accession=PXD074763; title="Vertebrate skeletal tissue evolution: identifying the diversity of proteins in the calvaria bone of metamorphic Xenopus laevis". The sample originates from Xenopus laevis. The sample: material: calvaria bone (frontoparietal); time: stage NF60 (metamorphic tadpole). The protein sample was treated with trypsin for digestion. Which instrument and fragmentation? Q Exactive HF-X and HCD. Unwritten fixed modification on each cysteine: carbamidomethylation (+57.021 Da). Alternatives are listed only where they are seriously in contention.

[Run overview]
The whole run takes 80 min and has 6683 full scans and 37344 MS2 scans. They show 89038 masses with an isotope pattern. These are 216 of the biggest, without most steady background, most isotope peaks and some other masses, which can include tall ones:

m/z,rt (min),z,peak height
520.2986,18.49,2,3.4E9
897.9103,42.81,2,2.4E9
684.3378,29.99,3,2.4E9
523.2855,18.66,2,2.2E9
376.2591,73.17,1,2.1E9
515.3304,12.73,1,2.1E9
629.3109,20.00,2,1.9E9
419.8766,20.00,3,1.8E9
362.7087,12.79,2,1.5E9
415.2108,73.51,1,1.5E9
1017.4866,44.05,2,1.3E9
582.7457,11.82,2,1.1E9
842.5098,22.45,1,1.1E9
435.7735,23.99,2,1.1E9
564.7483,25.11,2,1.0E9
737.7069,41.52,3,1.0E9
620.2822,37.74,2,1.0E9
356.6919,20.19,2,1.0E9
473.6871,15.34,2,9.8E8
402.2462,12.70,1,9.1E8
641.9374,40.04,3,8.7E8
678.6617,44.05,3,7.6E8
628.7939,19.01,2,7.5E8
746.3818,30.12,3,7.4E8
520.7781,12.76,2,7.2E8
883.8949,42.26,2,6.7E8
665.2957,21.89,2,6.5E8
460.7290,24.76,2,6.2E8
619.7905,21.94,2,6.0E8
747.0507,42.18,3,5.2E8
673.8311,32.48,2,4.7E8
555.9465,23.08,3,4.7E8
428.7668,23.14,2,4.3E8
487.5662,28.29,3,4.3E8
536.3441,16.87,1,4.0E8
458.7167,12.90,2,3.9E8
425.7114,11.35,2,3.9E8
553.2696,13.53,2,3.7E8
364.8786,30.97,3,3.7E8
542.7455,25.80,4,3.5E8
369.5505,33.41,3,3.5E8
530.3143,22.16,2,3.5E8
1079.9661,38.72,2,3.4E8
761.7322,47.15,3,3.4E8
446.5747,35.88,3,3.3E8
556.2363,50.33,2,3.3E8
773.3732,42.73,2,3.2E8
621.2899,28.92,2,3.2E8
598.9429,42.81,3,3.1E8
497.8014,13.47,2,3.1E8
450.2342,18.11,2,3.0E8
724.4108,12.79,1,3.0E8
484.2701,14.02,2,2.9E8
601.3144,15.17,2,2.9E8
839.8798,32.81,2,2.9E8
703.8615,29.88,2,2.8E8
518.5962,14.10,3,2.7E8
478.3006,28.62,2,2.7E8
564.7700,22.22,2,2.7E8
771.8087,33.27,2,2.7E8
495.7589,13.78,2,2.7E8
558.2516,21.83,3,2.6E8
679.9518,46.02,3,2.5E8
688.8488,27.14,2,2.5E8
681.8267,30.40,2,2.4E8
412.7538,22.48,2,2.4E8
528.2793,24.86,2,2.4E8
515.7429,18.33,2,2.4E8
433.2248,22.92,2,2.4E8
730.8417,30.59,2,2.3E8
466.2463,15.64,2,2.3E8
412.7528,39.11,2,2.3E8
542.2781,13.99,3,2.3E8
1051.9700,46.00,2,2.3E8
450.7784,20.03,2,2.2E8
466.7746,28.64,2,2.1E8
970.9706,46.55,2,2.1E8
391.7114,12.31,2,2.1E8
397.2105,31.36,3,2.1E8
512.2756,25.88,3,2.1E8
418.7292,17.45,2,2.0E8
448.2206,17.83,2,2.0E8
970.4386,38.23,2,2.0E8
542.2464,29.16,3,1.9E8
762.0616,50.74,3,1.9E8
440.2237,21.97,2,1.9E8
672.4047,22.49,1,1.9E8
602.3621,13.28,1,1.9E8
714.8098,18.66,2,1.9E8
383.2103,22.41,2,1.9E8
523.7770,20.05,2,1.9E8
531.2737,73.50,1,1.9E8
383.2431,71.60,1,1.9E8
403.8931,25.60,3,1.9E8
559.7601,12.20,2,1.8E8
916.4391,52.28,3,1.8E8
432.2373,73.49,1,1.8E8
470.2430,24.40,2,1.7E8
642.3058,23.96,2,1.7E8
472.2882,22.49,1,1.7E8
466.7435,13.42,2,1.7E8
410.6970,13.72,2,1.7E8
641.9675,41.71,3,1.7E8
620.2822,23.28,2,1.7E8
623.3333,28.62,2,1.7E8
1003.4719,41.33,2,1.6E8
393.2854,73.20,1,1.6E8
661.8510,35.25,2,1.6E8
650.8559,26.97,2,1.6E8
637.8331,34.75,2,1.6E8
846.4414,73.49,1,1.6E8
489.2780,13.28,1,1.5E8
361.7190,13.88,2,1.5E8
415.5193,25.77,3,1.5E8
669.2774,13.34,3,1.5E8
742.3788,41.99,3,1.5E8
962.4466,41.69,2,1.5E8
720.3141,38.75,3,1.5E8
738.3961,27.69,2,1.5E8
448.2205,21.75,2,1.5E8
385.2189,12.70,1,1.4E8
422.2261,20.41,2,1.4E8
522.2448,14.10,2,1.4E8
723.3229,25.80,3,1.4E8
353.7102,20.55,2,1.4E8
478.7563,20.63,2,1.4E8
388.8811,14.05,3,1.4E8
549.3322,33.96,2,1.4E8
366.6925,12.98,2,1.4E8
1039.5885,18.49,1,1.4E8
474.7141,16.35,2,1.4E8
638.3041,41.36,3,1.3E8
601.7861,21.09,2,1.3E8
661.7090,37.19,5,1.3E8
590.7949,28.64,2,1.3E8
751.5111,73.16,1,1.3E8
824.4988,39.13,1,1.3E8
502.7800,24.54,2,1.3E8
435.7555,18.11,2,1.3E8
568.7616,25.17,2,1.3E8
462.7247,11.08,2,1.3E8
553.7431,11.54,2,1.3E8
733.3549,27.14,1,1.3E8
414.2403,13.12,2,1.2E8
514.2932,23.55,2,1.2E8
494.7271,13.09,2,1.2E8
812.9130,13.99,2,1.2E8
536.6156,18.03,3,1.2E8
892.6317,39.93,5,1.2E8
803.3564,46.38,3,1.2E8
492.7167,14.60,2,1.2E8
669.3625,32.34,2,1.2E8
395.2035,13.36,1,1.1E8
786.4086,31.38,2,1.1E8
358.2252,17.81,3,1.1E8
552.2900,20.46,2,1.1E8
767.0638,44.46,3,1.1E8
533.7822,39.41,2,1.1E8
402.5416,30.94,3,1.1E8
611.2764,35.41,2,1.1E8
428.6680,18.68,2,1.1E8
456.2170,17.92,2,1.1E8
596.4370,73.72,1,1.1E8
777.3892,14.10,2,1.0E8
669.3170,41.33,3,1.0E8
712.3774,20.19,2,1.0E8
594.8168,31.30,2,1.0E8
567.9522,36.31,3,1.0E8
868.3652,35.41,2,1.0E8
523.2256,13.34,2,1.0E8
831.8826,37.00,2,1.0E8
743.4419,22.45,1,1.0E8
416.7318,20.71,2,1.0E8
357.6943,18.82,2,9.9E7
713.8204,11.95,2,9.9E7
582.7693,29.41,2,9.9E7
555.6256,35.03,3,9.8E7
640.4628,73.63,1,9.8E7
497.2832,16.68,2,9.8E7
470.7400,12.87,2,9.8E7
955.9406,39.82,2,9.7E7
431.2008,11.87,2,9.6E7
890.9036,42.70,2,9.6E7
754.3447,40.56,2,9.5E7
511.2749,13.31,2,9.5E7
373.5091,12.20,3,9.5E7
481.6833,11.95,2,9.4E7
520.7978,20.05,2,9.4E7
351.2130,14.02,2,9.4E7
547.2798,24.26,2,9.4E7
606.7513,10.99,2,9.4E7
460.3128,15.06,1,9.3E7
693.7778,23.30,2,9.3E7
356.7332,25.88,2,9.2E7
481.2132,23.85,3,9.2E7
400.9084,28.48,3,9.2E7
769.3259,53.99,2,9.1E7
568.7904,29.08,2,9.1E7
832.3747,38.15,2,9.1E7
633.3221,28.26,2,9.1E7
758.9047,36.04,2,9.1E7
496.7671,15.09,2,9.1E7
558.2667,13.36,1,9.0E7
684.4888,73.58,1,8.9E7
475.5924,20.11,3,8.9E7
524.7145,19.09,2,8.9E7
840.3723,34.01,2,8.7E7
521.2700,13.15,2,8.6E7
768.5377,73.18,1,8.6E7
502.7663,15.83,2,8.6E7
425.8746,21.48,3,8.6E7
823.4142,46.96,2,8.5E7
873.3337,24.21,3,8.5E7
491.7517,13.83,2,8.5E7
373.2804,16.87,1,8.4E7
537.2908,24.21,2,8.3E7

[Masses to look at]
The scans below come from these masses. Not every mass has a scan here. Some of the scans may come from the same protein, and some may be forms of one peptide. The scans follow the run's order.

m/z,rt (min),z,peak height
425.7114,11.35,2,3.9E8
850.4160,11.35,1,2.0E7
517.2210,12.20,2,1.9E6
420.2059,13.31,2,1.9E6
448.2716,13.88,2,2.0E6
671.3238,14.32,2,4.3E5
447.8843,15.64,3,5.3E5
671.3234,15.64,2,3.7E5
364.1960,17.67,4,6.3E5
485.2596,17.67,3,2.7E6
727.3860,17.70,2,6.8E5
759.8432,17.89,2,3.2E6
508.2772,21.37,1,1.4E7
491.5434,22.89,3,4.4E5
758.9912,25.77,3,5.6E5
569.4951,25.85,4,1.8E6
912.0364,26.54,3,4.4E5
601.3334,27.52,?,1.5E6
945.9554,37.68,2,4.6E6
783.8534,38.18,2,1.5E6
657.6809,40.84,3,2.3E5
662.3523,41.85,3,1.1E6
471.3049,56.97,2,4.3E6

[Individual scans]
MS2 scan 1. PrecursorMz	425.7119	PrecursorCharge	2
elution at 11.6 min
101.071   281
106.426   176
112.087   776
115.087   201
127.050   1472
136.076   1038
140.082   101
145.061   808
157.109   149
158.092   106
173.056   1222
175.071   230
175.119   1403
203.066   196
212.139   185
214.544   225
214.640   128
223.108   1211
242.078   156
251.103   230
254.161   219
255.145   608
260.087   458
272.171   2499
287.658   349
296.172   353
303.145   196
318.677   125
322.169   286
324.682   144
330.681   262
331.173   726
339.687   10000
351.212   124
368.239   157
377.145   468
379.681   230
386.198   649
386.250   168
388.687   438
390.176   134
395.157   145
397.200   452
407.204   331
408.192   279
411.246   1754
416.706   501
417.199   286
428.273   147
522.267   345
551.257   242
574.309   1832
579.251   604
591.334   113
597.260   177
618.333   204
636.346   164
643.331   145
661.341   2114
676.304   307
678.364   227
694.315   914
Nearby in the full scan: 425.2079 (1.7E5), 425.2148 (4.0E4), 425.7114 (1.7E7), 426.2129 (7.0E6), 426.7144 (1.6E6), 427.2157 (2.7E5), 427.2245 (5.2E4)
Peptide call: GDSYRPR, 99%
Peak annotations: 112.087 is immonium R-NH3; 136.076 is immonium Y; 145.061 is a2; 157.109 is y1-H2O; 158.092 is y1-NH3; 173.056 is b2; 175.071 is internal-DS-CO; 175.119 is y1; 203.066 is internal-DS; 223.108 is internal-SY-CO; 242.078 is b3-H2O; 251.103 is internal-SY; 254.161 is y2-H2O; 255.145 is y2-NH3; 260.087 is b3; 272.171 is y2; 287.658 is y4-NH3^2; 296.172 is y4^2; 330.681 is y5-H2O^2; 331.173 is y5-NH3^2; 339.687 is y5^2; 388.687 is y6-NH3^2; 397.200 is y6^2; 407.204 is internal-SYR; 411.246 is y3-NH3; 416.706 is p-H2O^2; 417.199 is p-NH3^2; 428.273 is y3; 551.257 is a5; 574.309 is y4-NH3; 579.251 is b5; 591.334 is y4; 661.341 is y5-NH3; 676.304 is b6; 678.364 is y5

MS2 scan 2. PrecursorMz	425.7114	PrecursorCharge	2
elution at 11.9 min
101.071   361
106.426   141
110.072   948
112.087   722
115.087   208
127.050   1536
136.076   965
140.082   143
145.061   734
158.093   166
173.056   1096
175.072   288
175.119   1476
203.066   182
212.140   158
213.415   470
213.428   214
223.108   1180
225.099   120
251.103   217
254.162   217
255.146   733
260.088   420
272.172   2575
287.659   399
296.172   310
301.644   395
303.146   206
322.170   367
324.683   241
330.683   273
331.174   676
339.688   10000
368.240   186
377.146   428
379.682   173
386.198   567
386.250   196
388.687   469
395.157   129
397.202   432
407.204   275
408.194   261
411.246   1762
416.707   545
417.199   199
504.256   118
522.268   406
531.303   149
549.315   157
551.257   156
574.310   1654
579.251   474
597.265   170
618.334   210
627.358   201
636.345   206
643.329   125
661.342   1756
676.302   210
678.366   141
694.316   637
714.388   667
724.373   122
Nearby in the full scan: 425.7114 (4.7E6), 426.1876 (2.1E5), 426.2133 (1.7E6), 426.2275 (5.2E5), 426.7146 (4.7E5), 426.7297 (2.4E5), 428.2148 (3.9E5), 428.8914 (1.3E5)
Same precursor as scan 1 and at about the same time. The peaks in common include scan 1's b5, b6, y1, y2, y4^2, y5, y5^2 and y6^2.
Peptide call: GDSYRPR, 98%
Peak annotations: 112.087 is immonium R-NH3; 136.076 is immonium Y; 145.061 is a2; 158.093 is y1-NH3; 173.056 is b2; 175.072 is internal-DS-CO; 175.119 is y1; 203.066 is internal-DS; 223.108 is internal-SY-CO; 251.103 is internal-SY; 254.162 is y2-H2O; 255.146 is y2-NH3; 260.088 is b3; 272.172 is y2; 287.659 is y4-NH3^2; 296.172 is y4^2; 330.683 is y5-H2O^2; 331.174 is y5-NH3^2; 339.688 is y5^2; 388.687 is y6-NH3^2; 397.202 is y6^2; 407.204 is internal-SYR; 411.246 is y3-NH3; 416.707 is p-H2O^2; 417.199 is p-NH3^2; 504.256 is internal-SYRP; 551.257 is a5; 574.310 is y4-NH3; 579.251 is b5; 661.342 is y5-NH3; 676.302 is b6; 678.366 is y5

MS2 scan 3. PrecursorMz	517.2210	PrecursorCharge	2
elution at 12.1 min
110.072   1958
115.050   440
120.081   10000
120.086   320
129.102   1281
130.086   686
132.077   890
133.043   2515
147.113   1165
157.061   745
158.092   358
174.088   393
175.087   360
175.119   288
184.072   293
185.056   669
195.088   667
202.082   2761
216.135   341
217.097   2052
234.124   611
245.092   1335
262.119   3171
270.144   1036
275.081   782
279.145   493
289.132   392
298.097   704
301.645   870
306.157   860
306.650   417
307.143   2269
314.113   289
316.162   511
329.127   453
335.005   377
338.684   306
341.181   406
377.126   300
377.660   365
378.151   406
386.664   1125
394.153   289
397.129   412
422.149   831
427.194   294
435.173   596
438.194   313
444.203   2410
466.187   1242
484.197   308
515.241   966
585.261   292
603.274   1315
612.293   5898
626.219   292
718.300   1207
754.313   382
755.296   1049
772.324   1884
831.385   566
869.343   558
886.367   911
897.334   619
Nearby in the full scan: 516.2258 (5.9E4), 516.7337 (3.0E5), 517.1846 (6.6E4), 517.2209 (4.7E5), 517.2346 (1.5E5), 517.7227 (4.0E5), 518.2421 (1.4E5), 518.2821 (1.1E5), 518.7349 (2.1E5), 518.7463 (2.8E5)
Peptide call: FNCPAHCK, 99%
Peak annotations: 110.072 is immonium H; 120.081 is immonium F; 129.102 is y1-H2O; 130.086 is y1-NH3; 133.043 is immonium C(cam); 147.113 is y1; 234.124 is a2; 245.092 is b2-NH3; 262.119 is b2; 275.081 is internal-NC; 289.132 is y2-H2O; 298.097 is internal-HC; 306.157 is internal-PAH; 306.650 is y5^2; 307.143 is y2; 329.127 is internal-CPA; 378.151 is y6-NH3^2; 386.664 is y6^2; 394.153 is a3; 422.149 is b3; 435.173 is y7-NH3^2; 444.203 is y3; 466.187 is internal-CPAH; 515.241 is y4; 612.293 is y5; 755.296 is y6-NH3; 772.324 is y6; 869.343 is y7-NH3; 886.367 is y7

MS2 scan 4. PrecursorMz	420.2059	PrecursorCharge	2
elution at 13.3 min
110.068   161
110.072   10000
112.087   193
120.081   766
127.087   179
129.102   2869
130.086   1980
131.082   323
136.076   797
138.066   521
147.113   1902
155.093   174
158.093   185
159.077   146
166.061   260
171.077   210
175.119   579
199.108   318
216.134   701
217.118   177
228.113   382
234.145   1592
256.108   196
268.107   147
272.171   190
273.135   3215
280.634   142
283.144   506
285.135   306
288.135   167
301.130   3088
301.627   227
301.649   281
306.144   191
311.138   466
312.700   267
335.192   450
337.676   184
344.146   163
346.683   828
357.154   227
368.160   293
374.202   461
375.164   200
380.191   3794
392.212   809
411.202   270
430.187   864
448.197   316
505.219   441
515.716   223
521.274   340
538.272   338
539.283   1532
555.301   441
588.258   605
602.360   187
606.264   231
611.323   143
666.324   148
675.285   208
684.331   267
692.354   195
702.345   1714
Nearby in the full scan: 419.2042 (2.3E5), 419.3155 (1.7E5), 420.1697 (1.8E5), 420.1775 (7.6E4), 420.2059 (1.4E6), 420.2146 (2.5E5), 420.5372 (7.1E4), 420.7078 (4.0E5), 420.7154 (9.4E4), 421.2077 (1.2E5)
Peptide call: HYFGTSK, 99%
Peak annotations: 110.072 is immonium H; 120.081 is immonium F; 129.102 is y1-H2O; 130.086 is y1-NH3; 131.082 is internal-GT-CO; 136.076 is immonium Y; 147.113 is y1; 159.077 is internal-GT; 216.134 is y2-H2O; 217.118 is y2-NH3; 234.145 is y2; 273.135 is a2; 283.144 is internal-YF-CO; 288.135 is internal-FGT-H2O; 301.130 is b2; 306.144 is internal-FGT; 311.138 is internal-YF; 335.192 is y3; 368.160 is internal-YFG; 374.202 is y4-H2O; 392.212 is y4; 411.202 is p-H2O^2; 430.187 is b3-H2O; 448.197 is b3; 505.219 is b4; 521.274 is y5-H2O; 539.283 is y5; 588.258 is b5-H2O; 606.264 is b5; 675.285 is b6-H2O; 684.331 is y6-H2O; 702.345 is y6

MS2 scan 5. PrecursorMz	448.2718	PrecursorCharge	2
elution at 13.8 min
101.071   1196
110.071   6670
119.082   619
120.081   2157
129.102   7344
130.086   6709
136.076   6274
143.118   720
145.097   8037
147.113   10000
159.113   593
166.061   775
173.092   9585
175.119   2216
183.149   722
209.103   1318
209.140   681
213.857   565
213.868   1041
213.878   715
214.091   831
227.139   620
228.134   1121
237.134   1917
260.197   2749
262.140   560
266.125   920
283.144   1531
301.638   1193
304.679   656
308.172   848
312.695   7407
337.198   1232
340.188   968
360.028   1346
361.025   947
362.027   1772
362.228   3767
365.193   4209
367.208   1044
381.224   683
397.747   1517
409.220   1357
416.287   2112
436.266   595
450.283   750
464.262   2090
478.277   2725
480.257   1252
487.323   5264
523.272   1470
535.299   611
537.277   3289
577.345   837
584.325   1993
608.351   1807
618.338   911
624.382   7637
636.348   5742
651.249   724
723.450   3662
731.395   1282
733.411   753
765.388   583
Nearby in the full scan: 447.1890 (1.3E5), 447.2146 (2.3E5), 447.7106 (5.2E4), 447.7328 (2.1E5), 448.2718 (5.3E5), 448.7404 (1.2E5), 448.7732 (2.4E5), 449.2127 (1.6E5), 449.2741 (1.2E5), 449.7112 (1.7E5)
Peptide call: TAVHAGVIK, 99%
Peak annotations: 110.071 is immonium H; 129.102 is y1-H2O; 130.086 is y1-NH3; 145.097 is a2; 147.113 is y1; 173.092 is b2; 209.103 is internal-HA; 209.140 is internal-VH-CO; 228.134 is internal-AGV; 237.134 is internal-VH; 260.197 is y2; 266.125 is internal-HAG; 308.172 is internal-AVH; 312.695 is y6^2; 362.228 is y7^2; 365.193 is internal-VHAG; 381.224 is a4; 397.747 is y8^2; 409.220 is b4; 416.287 is y4; 480.257 is b5; 487.323 is y5; 537.277 is b6; 608.351 is a7; 618.338 is b7-H2O; 624.382 is y6; 636.348 is b7; 723.450 is y7

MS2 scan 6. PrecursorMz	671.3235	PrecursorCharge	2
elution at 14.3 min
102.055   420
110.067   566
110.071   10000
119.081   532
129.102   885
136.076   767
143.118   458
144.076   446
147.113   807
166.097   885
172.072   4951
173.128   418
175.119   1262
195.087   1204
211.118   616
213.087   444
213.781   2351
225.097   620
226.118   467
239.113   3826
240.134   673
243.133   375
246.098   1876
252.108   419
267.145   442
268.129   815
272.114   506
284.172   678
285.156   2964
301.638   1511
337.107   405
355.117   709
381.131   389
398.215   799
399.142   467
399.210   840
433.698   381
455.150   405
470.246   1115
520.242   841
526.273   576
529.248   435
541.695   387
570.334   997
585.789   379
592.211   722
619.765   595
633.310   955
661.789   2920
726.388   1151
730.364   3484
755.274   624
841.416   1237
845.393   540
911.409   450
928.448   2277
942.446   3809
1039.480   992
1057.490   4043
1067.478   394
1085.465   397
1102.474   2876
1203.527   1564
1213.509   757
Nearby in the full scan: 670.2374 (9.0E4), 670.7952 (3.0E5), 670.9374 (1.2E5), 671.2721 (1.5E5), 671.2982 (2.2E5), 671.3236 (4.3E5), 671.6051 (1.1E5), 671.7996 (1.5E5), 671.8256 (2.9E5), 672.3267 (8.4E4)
Peptide call: NGIQ[Deamidated]SDSIQNHK, 99%
Peak annotations: 110.071 is immonium H; 129.102 is y1-H2O; 144.076 is a2; 147.113 is y1; 172.072 is b2; 243.133 is internal-IQ[Deamidated]; 252.108 is internal-NH; 267.145 is b3-H2O; 268.129 is b3-NH3; 284.172 is y2; 285.156 is b3; 398.215 is y3; 520.242 is y9-H2O^2; 526.273 is y4; 529.248 is y9^2; 585.789 is y10^2; 726.388 is y6; 841.416 is y7; 928.448 is y8; 1039.480 is y9-H2O; 1057.490 is y9

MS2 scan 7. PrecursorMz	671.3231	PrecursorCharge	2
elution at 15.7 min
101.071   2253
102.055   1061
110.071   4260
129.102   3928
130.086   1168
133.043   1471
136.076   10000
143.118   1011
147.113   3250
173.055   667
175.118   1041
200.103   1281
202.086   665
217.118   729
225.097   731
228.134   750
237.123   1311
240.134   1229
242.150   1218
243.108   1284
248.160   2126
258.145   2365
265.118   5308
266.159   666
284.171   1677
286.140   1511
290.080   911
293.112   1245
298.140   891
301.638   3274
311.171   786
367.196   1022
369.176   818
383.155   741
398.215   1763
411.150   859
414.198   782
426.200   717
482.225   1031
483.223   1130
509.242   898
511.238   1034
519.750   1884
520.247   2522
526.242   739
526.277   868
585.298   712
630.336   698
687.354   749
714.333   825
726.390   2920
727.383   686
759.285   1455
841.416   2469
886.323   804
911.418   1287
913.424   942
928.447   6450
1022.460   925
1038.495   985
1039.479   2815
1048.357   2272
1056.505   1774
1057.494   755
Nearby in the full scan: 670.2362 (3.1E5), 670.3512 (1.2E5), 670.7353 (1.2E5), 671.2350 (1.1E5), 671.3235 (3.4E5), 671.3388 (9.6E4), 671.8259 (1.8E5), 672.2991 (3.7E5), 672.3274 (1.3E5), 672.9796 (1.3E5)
The same precursor as scan 6. A modification may sit on another residue here, which would move the fragments between the two sites. Shared peaks include that scan's y1, y2, y3, y4, y6, y7 and y8.
Peptide call: N[Deamidated]GIQSDSIQNHK, 98%
Peak annotations: 101.071 is immonium Q; 110.071 is immonium H; 129.102 is y1-H2O; 130.086 is y1-NH3; 147.113 is y1; 173.055 is b2; 242.150 is internal-IQ; 243.108 is internal-QN; 258.145 is a3; 266.159 is y2-H2O; 284.171 is y2; 286.140 is b3; 398.215 is y3; 414.198 is b4; 483.223 is b5-H2O; 509.242 is y4-NH3; 519.750 is y9-H2O^2; 520.247 is y9-NH3^2; 526.277 is y4; 585.298 is y10^2; 726.390 is y6; 841.416 is y7; 911.418 is y8-NH3; 928.447 is y8; 1038.495 is y9-H2O; 1039.479 is y9-NH3; 1056.505 is y9

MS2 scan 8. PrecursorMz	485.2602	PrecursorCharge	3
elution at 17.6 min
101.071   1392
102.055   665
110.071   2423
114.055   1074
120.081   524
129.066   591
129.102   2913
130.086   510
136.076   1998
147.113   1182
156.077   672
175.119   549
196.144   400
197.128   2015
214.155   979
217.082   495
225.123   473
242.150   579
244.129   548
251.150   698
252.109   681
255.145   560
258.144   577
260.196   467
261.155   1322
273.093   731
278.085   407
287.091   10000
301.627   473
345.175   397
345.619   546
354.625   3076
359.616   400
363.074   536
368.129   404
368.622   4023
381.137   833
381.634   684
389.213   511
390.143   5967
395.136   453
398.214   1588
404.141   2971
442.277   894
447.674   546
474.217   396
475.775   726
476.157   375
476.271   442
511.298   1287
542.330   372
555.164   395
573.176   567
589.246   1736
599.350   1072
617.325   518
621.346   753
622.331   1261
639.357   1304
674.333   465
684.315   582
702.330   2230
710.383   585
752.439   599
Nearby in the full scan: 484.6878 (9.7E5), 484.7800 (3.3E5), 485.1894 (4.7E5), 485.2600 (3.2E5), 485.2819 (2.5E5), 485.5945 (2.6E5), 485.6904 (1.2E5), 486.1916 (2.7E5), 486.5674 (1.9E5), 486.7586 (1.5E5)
Peptide call: TDKEDIIQLHNK, 99%
Peak annotations: 101.071 is immonium Q; 102.055 is immonium E; 110.071 is immonium H; 129.102 is y1-H2O; 130.086 is y1-NH3; 147.113 is y1; 217.082 is b2; 244.129 is y2-NH3; 261.155 is y2; 345.175 is b3; 398.214 is y3; 474.217 is b4; 511.298 is y4; 589.246 is b5; 622.331 is y5-NH3; 639.357 is y5; 674.333 is a6; 684.315 is b6-H2O; 702.330 is b6; 752.439 is y6

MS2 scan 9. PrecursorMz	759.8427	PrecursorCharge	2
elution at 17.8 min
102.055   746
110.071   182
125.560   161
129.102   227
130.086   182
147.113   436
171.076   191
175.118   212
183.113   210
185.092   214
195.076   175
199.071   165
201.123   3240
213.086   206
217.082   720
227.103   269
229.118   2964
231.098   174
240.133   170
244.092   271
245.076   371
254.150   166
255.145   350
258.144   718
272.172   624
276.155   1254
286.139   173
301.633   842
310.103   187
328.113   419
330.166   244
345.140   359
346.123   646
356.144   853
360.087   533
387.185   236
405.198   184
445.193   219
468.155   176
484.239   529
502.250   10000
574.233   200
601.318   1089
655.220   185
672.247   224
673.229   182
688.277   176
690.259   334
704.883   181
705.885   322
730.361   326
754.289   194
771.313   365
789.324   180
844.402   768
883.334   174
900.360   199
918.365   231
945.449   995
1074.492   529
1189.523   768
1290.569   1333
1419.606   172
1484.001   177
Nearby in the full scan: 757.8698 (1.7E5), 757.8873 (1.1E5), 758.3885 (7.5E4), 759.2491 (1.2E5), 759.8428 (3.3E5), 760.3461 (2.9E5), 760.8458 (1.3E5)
Peptide call: VETDETNEVPEEK, 99%
Peak annotations: 102.055 is immonium E; 129.102 is y1-H2O; 130.086 is y1-NH3; 147.113 is y1; 199.071 is internal-TD-H2O; 201.123 is a2; 213.086 is internal-ET-H2O; 217.082 is internal-TD; 227.103 is internal-PE; 229.118 is b2; 231.098 is internal-ET; 244.092 is internal-NE; 245.076 is internal-DE; 258.144 is y2-H2O; 276.155 is y2; 328.113 is internal-ETD-H2O; 330.166 is b3; 345.140 is internal-ETN; 346.123 is internal-ETD; 356.144 is internal-PEE; 387.185 is y3-H2O; 405.198 is y3; 445.193 is b4; 484.239 is y4-H2O; 502.250 is y4; 574.233 is b5; 601.318 is y5; 730.361 is y6; 771.313 is b7-H2O; 789.324 is b7; 844.402 is y7; 900.360 is b8-H2O; 918.365 is b8; 945.449 is y8; 1074.492 is y9; 1189.523 is y10; 1290.569 is y11; 1419.606 is y12

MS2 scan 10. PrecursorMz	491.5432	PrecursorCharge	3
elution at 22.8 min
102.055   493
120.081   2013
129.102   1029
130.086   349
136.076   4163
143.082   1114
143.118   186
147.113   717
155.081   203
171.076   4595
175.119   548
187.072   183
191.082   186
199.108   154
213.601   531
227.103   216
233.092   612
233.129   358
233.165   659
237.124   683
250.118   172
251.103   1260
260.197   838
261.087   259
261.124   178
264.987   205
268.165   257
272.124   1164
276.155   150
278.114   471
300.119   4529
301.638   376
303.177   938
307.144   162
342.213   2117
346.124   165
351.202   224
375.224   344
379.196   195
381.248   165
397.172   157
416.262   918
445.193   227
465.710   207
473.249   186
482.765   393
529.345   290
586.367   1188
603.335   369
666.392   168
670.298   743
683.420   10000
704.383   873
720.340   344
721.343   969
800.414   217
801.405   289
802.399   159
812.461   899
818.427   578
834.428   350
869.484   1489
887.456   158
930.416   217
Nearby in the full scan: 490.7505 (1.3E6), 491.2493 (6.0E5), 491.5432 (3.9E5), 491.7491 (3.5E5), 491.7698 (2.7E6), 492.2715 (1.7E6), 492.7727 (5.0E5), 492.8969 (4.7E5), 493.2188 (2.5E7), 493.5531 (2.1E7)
Peptide call: DYTYPYPHECK, 45%
Peak annotations: 102.055 is immonium E; 129.102 is y1-H2O; 130.086 is y1-NH3; 136.076 is immonium Y; 147.113 is y1; 251.103 is a2; 261.087 is b2-H2O; 307.144 is y2; 465.710 is y7^2; 670.298 is y5; 930.416 is y7

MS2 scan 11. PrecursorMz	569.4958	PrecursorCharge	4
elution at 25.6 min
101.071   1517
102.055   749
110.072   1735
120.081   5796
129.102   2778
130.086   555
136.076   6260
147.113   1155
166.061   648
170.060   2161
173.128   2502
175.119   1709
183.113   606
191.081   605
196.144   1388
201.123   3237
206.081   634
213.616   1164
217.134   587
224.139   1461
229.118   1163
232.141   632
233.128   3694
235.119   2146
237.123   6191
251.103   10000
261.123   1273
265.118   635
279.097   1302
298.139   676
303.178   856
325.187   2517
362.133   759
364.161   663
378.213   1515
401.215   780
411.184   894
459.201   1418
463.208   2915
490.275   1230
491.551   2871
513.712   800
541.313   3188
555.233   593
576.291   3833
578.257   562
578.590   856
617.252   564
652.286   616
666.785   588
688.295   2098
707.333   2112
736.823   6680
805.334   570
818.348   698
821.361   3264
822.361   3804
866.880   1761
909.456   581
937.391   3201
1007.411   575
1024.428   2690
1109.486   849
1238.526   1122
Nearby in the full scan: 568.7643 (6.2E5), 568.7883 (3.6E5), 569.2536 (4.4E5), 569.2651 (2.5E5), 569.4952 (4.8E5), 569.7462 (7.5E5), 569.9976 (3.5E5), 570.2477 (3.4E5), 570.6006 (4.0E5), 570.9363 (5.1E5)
Peptide call: DYTYPYPHECKPYCPER, 99%
Peak annotations: 102.055 is immonium E; 110.072 is immonium H; 136.076 is immonium Y; 175.119 is y1; 251.103 is a2; 279.097 is b2; 362.133 is b3-H2O; 364.161 is internal-PHE; 401.215 is y3; 411.184 is y6^2; 459.201 is y10^3; 491.551 is y11^3; 555.233 is internal-HECK; 578.257 is y13^3; 578.590 is y13^3+i; 652.286 is internal-PHECK; 688.295 is y10^2; 736.823 is y11^2; 818.348 is y12^2; 821.361 is y6; 866.880 is y13^2; 1109.486 is y8; 1238.526 is y9
Another precursor seems to contribute: LSDNMLCAGR (2+, m/z 568.76): 201.123 is b2; 232.141 is y2; 303.178 is y3; 463.208 is y4; 576.291 is y5; 707.333 is y6

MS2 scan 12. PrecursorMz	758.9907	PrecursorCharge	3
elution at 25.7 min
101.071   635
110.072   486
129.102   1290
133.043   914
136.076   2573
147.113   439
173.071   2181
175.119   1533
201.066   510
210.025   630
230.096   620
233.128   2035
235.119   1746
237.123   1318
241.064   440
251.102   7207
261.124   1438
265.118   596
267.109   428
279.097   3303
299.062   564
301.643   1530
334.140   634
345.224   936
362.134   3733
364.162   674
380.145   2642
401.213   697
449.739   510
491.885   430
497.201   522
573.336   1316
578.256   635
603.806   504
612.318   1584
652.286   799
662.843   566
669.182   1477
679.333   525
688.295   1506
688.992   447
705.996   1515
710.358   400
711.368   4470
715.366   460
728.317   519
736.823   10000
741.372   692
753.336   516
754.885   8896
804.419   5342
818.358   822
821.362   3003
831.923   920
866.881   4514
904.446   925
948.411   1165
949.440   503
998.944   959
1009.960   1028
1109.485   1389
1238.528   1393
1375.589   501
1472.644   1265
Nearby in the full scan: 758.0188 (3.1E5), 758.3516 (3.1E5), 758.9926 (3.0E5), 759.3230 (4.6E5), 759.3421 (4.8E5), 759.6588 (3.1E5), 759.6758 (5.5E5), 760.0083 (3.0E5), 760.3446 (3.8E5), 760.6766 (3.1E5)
Same neutral mass as scan 11, at another charge and at about the same time. The peaks in common include that scan's y3, y6, y8, y9, y10^2, y11^2, y12^2 and y13^2.
Peptide call: DYTYPYPHECKPYCPER, 99%
Peak annotations: 110.072 is immonium H; 133.043 is immonium C(cam); 136.076 is immonium Y; 175.119 is y1; 233.128 is internal-YP-CO; 235.119 is internal-PH; 237.123 is internal-YT-CO; 251.102 is a2; 261.124 is internal-YP; 265.118 is internal-YT; 267.109 is internal-HE; 279.097 is b2; 362.134 is b3-H2O; 364.162 is internal-PHE; 380.145 is b3; 401.213 is y3; 652.286 is internal-PHECK; 688.295 is y10^2; 728.317 is y11-NH3^2; 736.823 is y11^2; 818.358 is y12^2; 821.362 is y6; 866.881 is y13^2; 948.411 is y14^2; 998.944 is y15^2; 1109.485 is y8; 1238.528 is y9; 1375.589 is y10; 1472.644 is y11

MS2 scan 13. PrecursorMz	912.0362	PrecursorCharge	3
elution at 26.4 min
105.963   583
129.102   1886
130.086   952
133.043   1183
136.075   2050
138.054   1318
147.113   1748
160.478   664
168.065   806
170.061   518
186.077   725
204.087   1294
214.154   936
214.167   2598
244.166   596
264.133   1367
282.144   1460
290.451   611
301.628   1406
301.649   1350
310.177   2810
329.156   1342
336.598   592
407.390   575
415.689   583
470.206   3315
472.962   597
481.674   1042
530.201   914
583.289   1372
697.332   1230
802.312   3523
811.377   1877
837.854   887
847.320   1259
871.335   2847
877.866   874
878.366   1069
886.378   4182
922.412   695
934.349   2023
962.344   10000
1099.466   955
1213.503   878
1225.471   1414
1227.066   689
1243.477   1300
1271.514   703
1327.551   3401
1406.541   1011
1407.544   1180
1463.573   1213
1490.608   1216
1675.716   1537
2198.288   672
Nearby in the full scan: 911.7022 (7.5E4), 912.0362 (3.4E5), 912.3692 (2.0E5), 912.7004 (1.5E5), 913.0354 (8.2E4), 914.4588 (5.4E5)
Peptide call: N[Deamidated]GRPCSECPPSYGGNCQNNLCYK via the M+1 peak, 90%
Peak annotations: 129.102 is y1-H2O; 130.086 is y1-NH3; 133.043 is immonium C(cam); 136.075 is immonium Y; 147.113 is y1; 264.133 is internal-PPS-H2O; 282.144 is internal-PPS; 310.177 is y2; 329.156 is b3; 470.206 is y3; 481.674 is b8^2; 530.201 is b9^2; 583.289 is y4; 697.332 is y5; 802.312 is b7; 811.377 is y6; 837.854 is y14^2; 877.866 is y15-NH3^2; 878.366 is y15-NH3^2+i; 886.378 is y15^2; 922.412 is y7-NH3; 934.349 is a8; 962.344 is b8; 1099.466 is y8; 1213.503 is y9; 1225.471 is b11-H2O; 1243.477 is b11; 1327.551 is y11; 1406.541 is b12; 1407.544 is b12+i; 1463.573 is b13; 1490.608 is y12

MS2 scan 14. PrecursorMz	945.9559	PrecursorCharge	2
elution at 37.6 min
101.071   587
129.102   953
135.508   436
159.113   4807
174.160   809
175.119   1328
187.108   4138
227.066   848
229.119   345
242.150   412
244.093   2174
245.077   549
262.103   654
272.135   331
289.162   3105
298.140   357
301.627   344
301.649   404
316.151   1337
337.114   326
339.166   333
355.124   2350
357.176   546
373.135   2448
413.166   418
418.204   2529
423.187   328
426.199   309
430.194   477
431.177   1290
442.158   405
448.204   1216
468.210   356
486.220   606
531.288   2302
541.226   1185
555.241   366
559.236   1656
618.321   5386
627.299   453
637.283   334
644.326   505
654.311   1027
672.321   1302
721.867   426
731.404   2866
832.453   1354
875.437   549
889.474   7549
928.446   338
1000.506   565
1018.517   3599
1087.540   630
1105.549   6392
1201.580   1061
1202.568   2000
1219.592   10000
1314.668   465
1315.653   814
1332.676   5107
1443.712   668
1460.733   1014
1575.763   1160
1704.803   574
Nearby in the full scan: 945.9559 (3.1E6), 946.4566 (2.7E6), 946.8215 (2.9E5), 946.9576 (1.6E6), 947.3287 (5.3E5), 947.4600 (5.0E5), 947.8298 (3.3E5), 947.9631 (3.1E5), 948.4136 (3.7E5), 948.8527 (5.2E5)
Peptide call: SVEDQLNSEGTLSLENR, 75%
Peak annotations: 101.071 is immonium Q; 159.113 is a2; 175.119 is y1; 187.108 is b2; 227.066 is internal-ED-H2O; 229.119 is internal-VE; 242.150 is internal-QL; 244.093 is internal-DQ; 245.077 is internal-ED; 272.135 is y2-NH3; 289.162 is y2; 298.140 is b3-H2O; 316.151 is b3; 355.124 is internal-EDQ-H2O; 357.176 is internal-DQL; 373.135 is internal-EDQ; 413.166 is b4-H2O; 418.204 is y3; 431.177 is b4; 486.220 is internal-EDQL; 531.288 is y4; 541.226 is b5-H2O; 559.236 is b5; 618.321 is y5; 644.326 is a6; 654.311 is b6-H2O; 672.321 is b6; 721.867 is y13-H2O^2; 731.404 is y6; 832.453 is y7; 889.474 is y8; 1000.506 is y9-H2O; 1018.517 is y9; 1087.540 is y10-H2O; 1105.549 is y10; 1201.580 is y11-H2O; 1202.568 is y11-NH3; 1219.592 is y11; 1314.668 is y12-H2O; 1315.653 is y12-NH3; 1332.676 is y12; 1443.712 is y13-NH3; 1460.733 is y13; 1575.763 is y14; 1704.803 is y15

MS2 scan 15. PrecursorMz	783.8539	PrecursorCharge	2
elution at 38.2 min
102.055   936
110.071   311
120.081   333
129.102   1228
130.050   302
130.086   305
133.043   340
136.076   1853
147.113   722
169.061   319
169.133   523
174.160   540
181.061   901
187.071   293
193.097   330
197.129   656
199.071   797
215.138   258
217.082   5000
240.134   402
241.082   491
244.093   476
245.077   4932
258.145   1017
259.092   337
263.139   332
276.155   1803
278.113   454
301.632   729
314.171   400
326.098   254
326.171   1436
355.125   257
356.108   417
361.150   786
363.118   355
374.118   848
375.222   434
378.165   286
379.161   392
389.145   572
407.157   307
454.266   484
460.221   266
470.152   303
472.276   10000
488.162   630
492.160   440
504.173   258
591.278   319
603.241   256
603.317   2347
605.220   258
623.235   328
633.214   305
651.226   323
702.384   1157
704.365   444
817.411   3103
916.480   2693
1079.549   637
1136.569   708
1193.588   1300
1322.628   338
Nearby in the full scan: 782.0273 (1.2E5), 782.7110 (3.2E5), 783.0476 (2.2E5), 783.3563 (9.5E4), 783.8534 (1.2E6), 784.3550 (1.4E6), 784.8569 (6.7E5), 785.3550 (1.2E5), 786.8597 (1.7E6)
Peptide call: DEEGGYVDVMPVEK, 99%
Peak annotations: 102.055 is immonium E; 129.102 is y1-H2O; 130.086 is y1-NH3; 136.076 is immonium Y; 147.113 is y1; 169.061 is internal-EG-H2O; 169.133 is internal-PV-CO; 187.071 is internal-EG; 197.129 is internal-PV; 217.082 is a2; 241.082 is internal-EE-H2O; 244.093 is internal-EGG; 245.077 is b2; 258.145 is y2-H2O; 259.092 is internal-EE; 263.139 is internal-YV; 276.155 is y2; 278.113 is internal-GGY; 314.171 is internal-VDV; 326.171 is internal-PVE; 356.108 is b3-H2O; 374.118 is b3; 375.222 is y3; 378.165 is internal-YVD; 407.157 is internal-EGGY; 454.266 is y4-H2O; 470.152 is b5-H2O; 472.276 is y4; 488.162 is b5; 603.317 is y5; 633.214 is b6-H2O; 651.226 is b6; 702.384 is y6; 817.411 is y7; 916.480 is y8; 1079.549 is y9; 1136.569 is y10; 1193.588 is y11; 1322.628 is y12

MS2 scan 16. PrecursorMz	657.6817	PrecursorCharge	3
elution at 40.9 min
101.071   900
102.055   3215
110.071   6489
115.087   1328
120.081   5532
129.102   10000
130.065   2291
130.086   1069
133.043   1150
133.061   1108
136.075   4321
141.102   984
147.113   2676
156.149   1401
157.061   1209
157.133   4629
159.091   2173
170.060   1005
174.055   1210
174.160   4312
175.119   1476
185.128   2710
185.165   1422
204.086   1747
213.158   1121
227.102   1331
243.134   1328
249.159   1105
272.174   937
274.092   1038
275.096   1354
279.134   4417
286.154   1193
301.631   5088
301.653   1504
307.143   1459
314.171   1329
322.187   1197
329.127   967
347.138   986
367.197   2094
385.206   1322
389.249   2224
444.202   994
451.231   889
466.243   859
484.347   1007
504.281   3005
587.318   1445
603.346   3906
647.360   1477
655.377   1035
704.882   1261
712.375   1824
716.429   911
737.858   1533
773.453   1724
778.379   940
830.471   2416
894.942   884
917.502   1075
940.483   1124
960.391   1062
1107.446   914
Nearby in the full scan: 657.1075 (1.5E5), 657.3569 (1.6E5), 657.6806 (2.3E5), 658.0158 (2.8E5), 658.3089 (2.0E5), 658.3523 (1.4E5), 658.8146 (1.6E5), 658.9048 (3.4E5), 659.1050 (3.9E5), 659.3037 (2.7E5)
Peptide call: AAIHYGVIDNSGGLVDITR, 99%
Peak annotations: 110.071 is immonium H; 115.087 is a2; 136.075 is immonium Y; 175.119 is y1; 322.187 is internal-AIH; 385.206 is internal-GVID; 389.249 is y3; 504.281 is y4; 603.346 is y5; 712.375 is b7; 716.429 is y6; 773.453 is y7; 830.471 is y8; 917.502 is y9; 940.483 is b9

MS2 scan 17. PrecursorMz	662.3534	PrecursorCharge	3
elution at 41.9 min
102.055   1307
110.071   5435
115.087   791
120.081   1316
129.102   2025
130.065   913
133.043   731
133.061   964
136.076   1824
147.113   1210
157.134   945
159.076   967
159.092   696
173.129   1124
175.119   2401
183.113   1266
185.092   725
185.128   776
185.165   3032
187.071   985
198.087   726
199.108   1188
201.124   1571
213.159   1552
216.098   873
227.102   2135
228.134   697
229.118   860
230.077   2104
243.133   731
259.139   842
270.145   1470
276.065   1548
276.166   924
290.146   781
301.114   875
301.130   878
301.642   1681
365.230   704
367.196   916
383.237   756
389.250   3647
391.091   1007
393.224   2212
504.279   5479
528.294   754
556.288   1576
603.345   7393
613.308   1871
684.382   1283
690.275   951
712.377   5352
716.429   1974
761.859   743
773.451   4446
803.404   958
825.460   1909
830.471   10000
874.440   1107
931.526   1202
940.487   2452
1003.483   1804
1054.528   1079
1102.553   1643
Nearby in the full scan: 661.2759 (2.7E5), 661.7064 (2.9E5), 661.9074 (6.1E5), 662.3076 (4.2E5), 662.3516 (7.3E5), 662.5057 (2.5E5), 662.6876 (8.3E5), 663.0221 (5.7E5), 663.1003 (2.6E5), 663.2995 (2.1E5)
Peptide call: AAIHYGVIDNTGGLVDITR, 99%
Peak annotations: 110.071 is immonium H; 115.087 is a2; 136.076 is immonium Y; 157.134 is internal-AI-CO; 159.076 is internal-TG; 175.119 is y1; 185.128 is internal-AI; 185.165 is internal-VI-CO; 198.087 is internal-NT-H2O; 201.124 is internal-ID-CO; 213.159 is internal-VI; 216.098 is internal-NT; 228.134 is internal-GGL; 229.118 is internal-ID; 230.077 is internal-DN; 259.139 is y2-NH3; 276.166 is y2; 301.130 is internal-HY; 365.230 is a4; 389.250 is y3; 393.224 is b4; 504.279 is y4; 528.294 is a5; 556.288 is b5; 603.345 is y5; 613.308 is b6; 684.382 is a7; 712.377 is b7; 716.429 is y6; 773.451 is y7; 825.460 is b8; 830.471 is y8; 931.526 is y9; 940.487 is b9; 1054.528 is b10

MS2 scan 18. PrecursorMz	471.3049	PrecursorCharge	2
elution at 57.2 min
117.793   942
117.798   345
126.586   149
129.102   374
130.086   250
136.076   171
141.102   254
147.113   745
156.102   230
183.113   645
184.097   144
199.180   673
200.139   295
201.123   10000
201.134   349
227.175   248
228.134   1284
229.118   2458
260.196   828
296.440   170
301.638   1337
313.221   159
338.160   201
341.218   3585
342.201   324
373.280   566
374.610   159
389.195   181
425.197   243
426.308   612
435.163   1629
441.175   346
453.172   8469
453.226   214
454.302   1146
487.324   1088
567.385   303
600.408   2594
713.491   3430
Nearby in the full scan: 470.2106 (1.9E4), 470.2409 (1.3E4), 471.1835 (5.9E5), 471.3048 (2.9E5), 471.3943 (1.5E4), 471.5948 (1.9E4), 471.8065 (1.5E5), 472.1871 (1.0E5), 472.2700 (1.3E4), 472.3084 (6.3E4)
Peptide call: DLLLNLLK, 99%
Peak annotations: 129.102 is y1-H2O; 130.086 is y1-NH3; 147.113 is y1; 199.180 is internal-LL-CO; 200.139 is internal-LN-CO; 201.123 is a2; 227.175 is internal-LL; 228.134 is internal-LN; 229.118 is b2; 260.196 is y2; 341.218 is internal-LLN; 342.201 is b3; 373.280 is y3; 454.302 is internal-LLLN; 487.324 is y4; 600.408 is y5; 713.491 is y6

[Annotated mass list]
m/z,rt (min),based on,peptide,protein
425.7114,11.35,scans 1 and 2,GDSYRPR,Uncharacterized protein (A0A974DXY8)
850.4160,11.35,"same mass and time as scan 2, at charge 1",GDSYRPR,Uncharacterized protein (A0A974DXY8)
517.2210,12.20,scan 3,FNCPAHCK,LCCL domain-containing protein (A0A974D3H8)
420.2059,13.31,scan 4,HYFGTSK,LCCL domain-containing protein (A0A974D3H8)
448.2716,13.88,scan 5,TAVHAGVIK,LCCL domain-containing protein (A0A974D3H8)
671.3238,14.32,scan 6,NGIQ[Deamidated]SDSIQNHK,LCCL domain-containing protein (A0A974D3H8)
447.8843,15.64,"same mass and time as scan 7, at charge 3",N[Deamidated]GIQSDSIQNHK,LCCL domain-containing protein (A0A974D3H8)
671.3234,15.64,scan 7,N[Deamidated]GIQSDSIQNHK,LCCL domain-containing protein (A0A974D3H8)
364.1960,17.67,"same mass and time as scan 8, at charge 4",TDKEDIIQLHNK,LCCL domain-containing protein (A0A974D3H8)
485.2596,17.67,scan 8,TDKEDIIQLHNK,LCCL domain-containing protein (A0A974D3H8)
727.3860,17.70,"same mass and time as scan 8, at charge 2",TDKEDIIQLHNK,LCCL domain-containing protein (A0A974D3H8)
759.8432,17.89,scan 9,VETDETNEVPEEK,LCCL domain-containing protein (A0A974D3H8)
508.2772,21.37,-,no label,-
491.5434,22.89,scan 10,DYTYPYPHECK (only a guess),"LCCL domain-containing protein (A0A974D3H8), if the peptide is right"
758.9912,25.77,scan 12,DYTYPYPHECKPYCPER,LCCL domain-containing protein (A0A974D3H8)
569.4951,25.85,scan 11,DYTYPYPHECKPYCPER,LCCL domain-containing protein (A0A974D3H8)
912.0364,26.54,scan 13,N[Deamidated]GRPCSECPPSYGGNCQNNLCYK via the M+1 peak,LCCL domain-containing protein (A0A974D3H8)
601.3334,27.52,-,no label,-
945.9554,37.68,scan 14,SVEDQLNSEGTLSLENR (uncertain),-
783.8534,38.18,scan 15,DEEGGYVDVMPVEK,LCCL domain-containing protein (A0A974D3H8)
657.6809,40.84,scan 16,AAIHYGVIDNSGGLVDITR,a variant or close relative of LCCL domain-containing protein (A0A974D3H8)
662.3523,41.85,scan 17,AAIHYGVIDNTGGLVDITR,LCCL domain-containing protein (A0A974D3H8)
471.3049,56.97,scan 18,DLLLNLLK,Uncharacterized protein (A0A974DXY8)

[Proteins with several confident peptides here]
- Scans 1, 2 and 18: 2 peptides of Uncharacterized protein (XELAEV_18005801mg, A0A974DXY8). These scans cover residues 64-70 and 72-79 of its 155 residues.
- Scans 3, 4, 5, 6, 7, 8, 9, 11, 12, 13, 15, 16 and 17: 11 peptides of LCCL domain-containing protein (XELAEV_18022646mg, A0A974D3H8) or of its close relatives. Scan 10 may belong here too.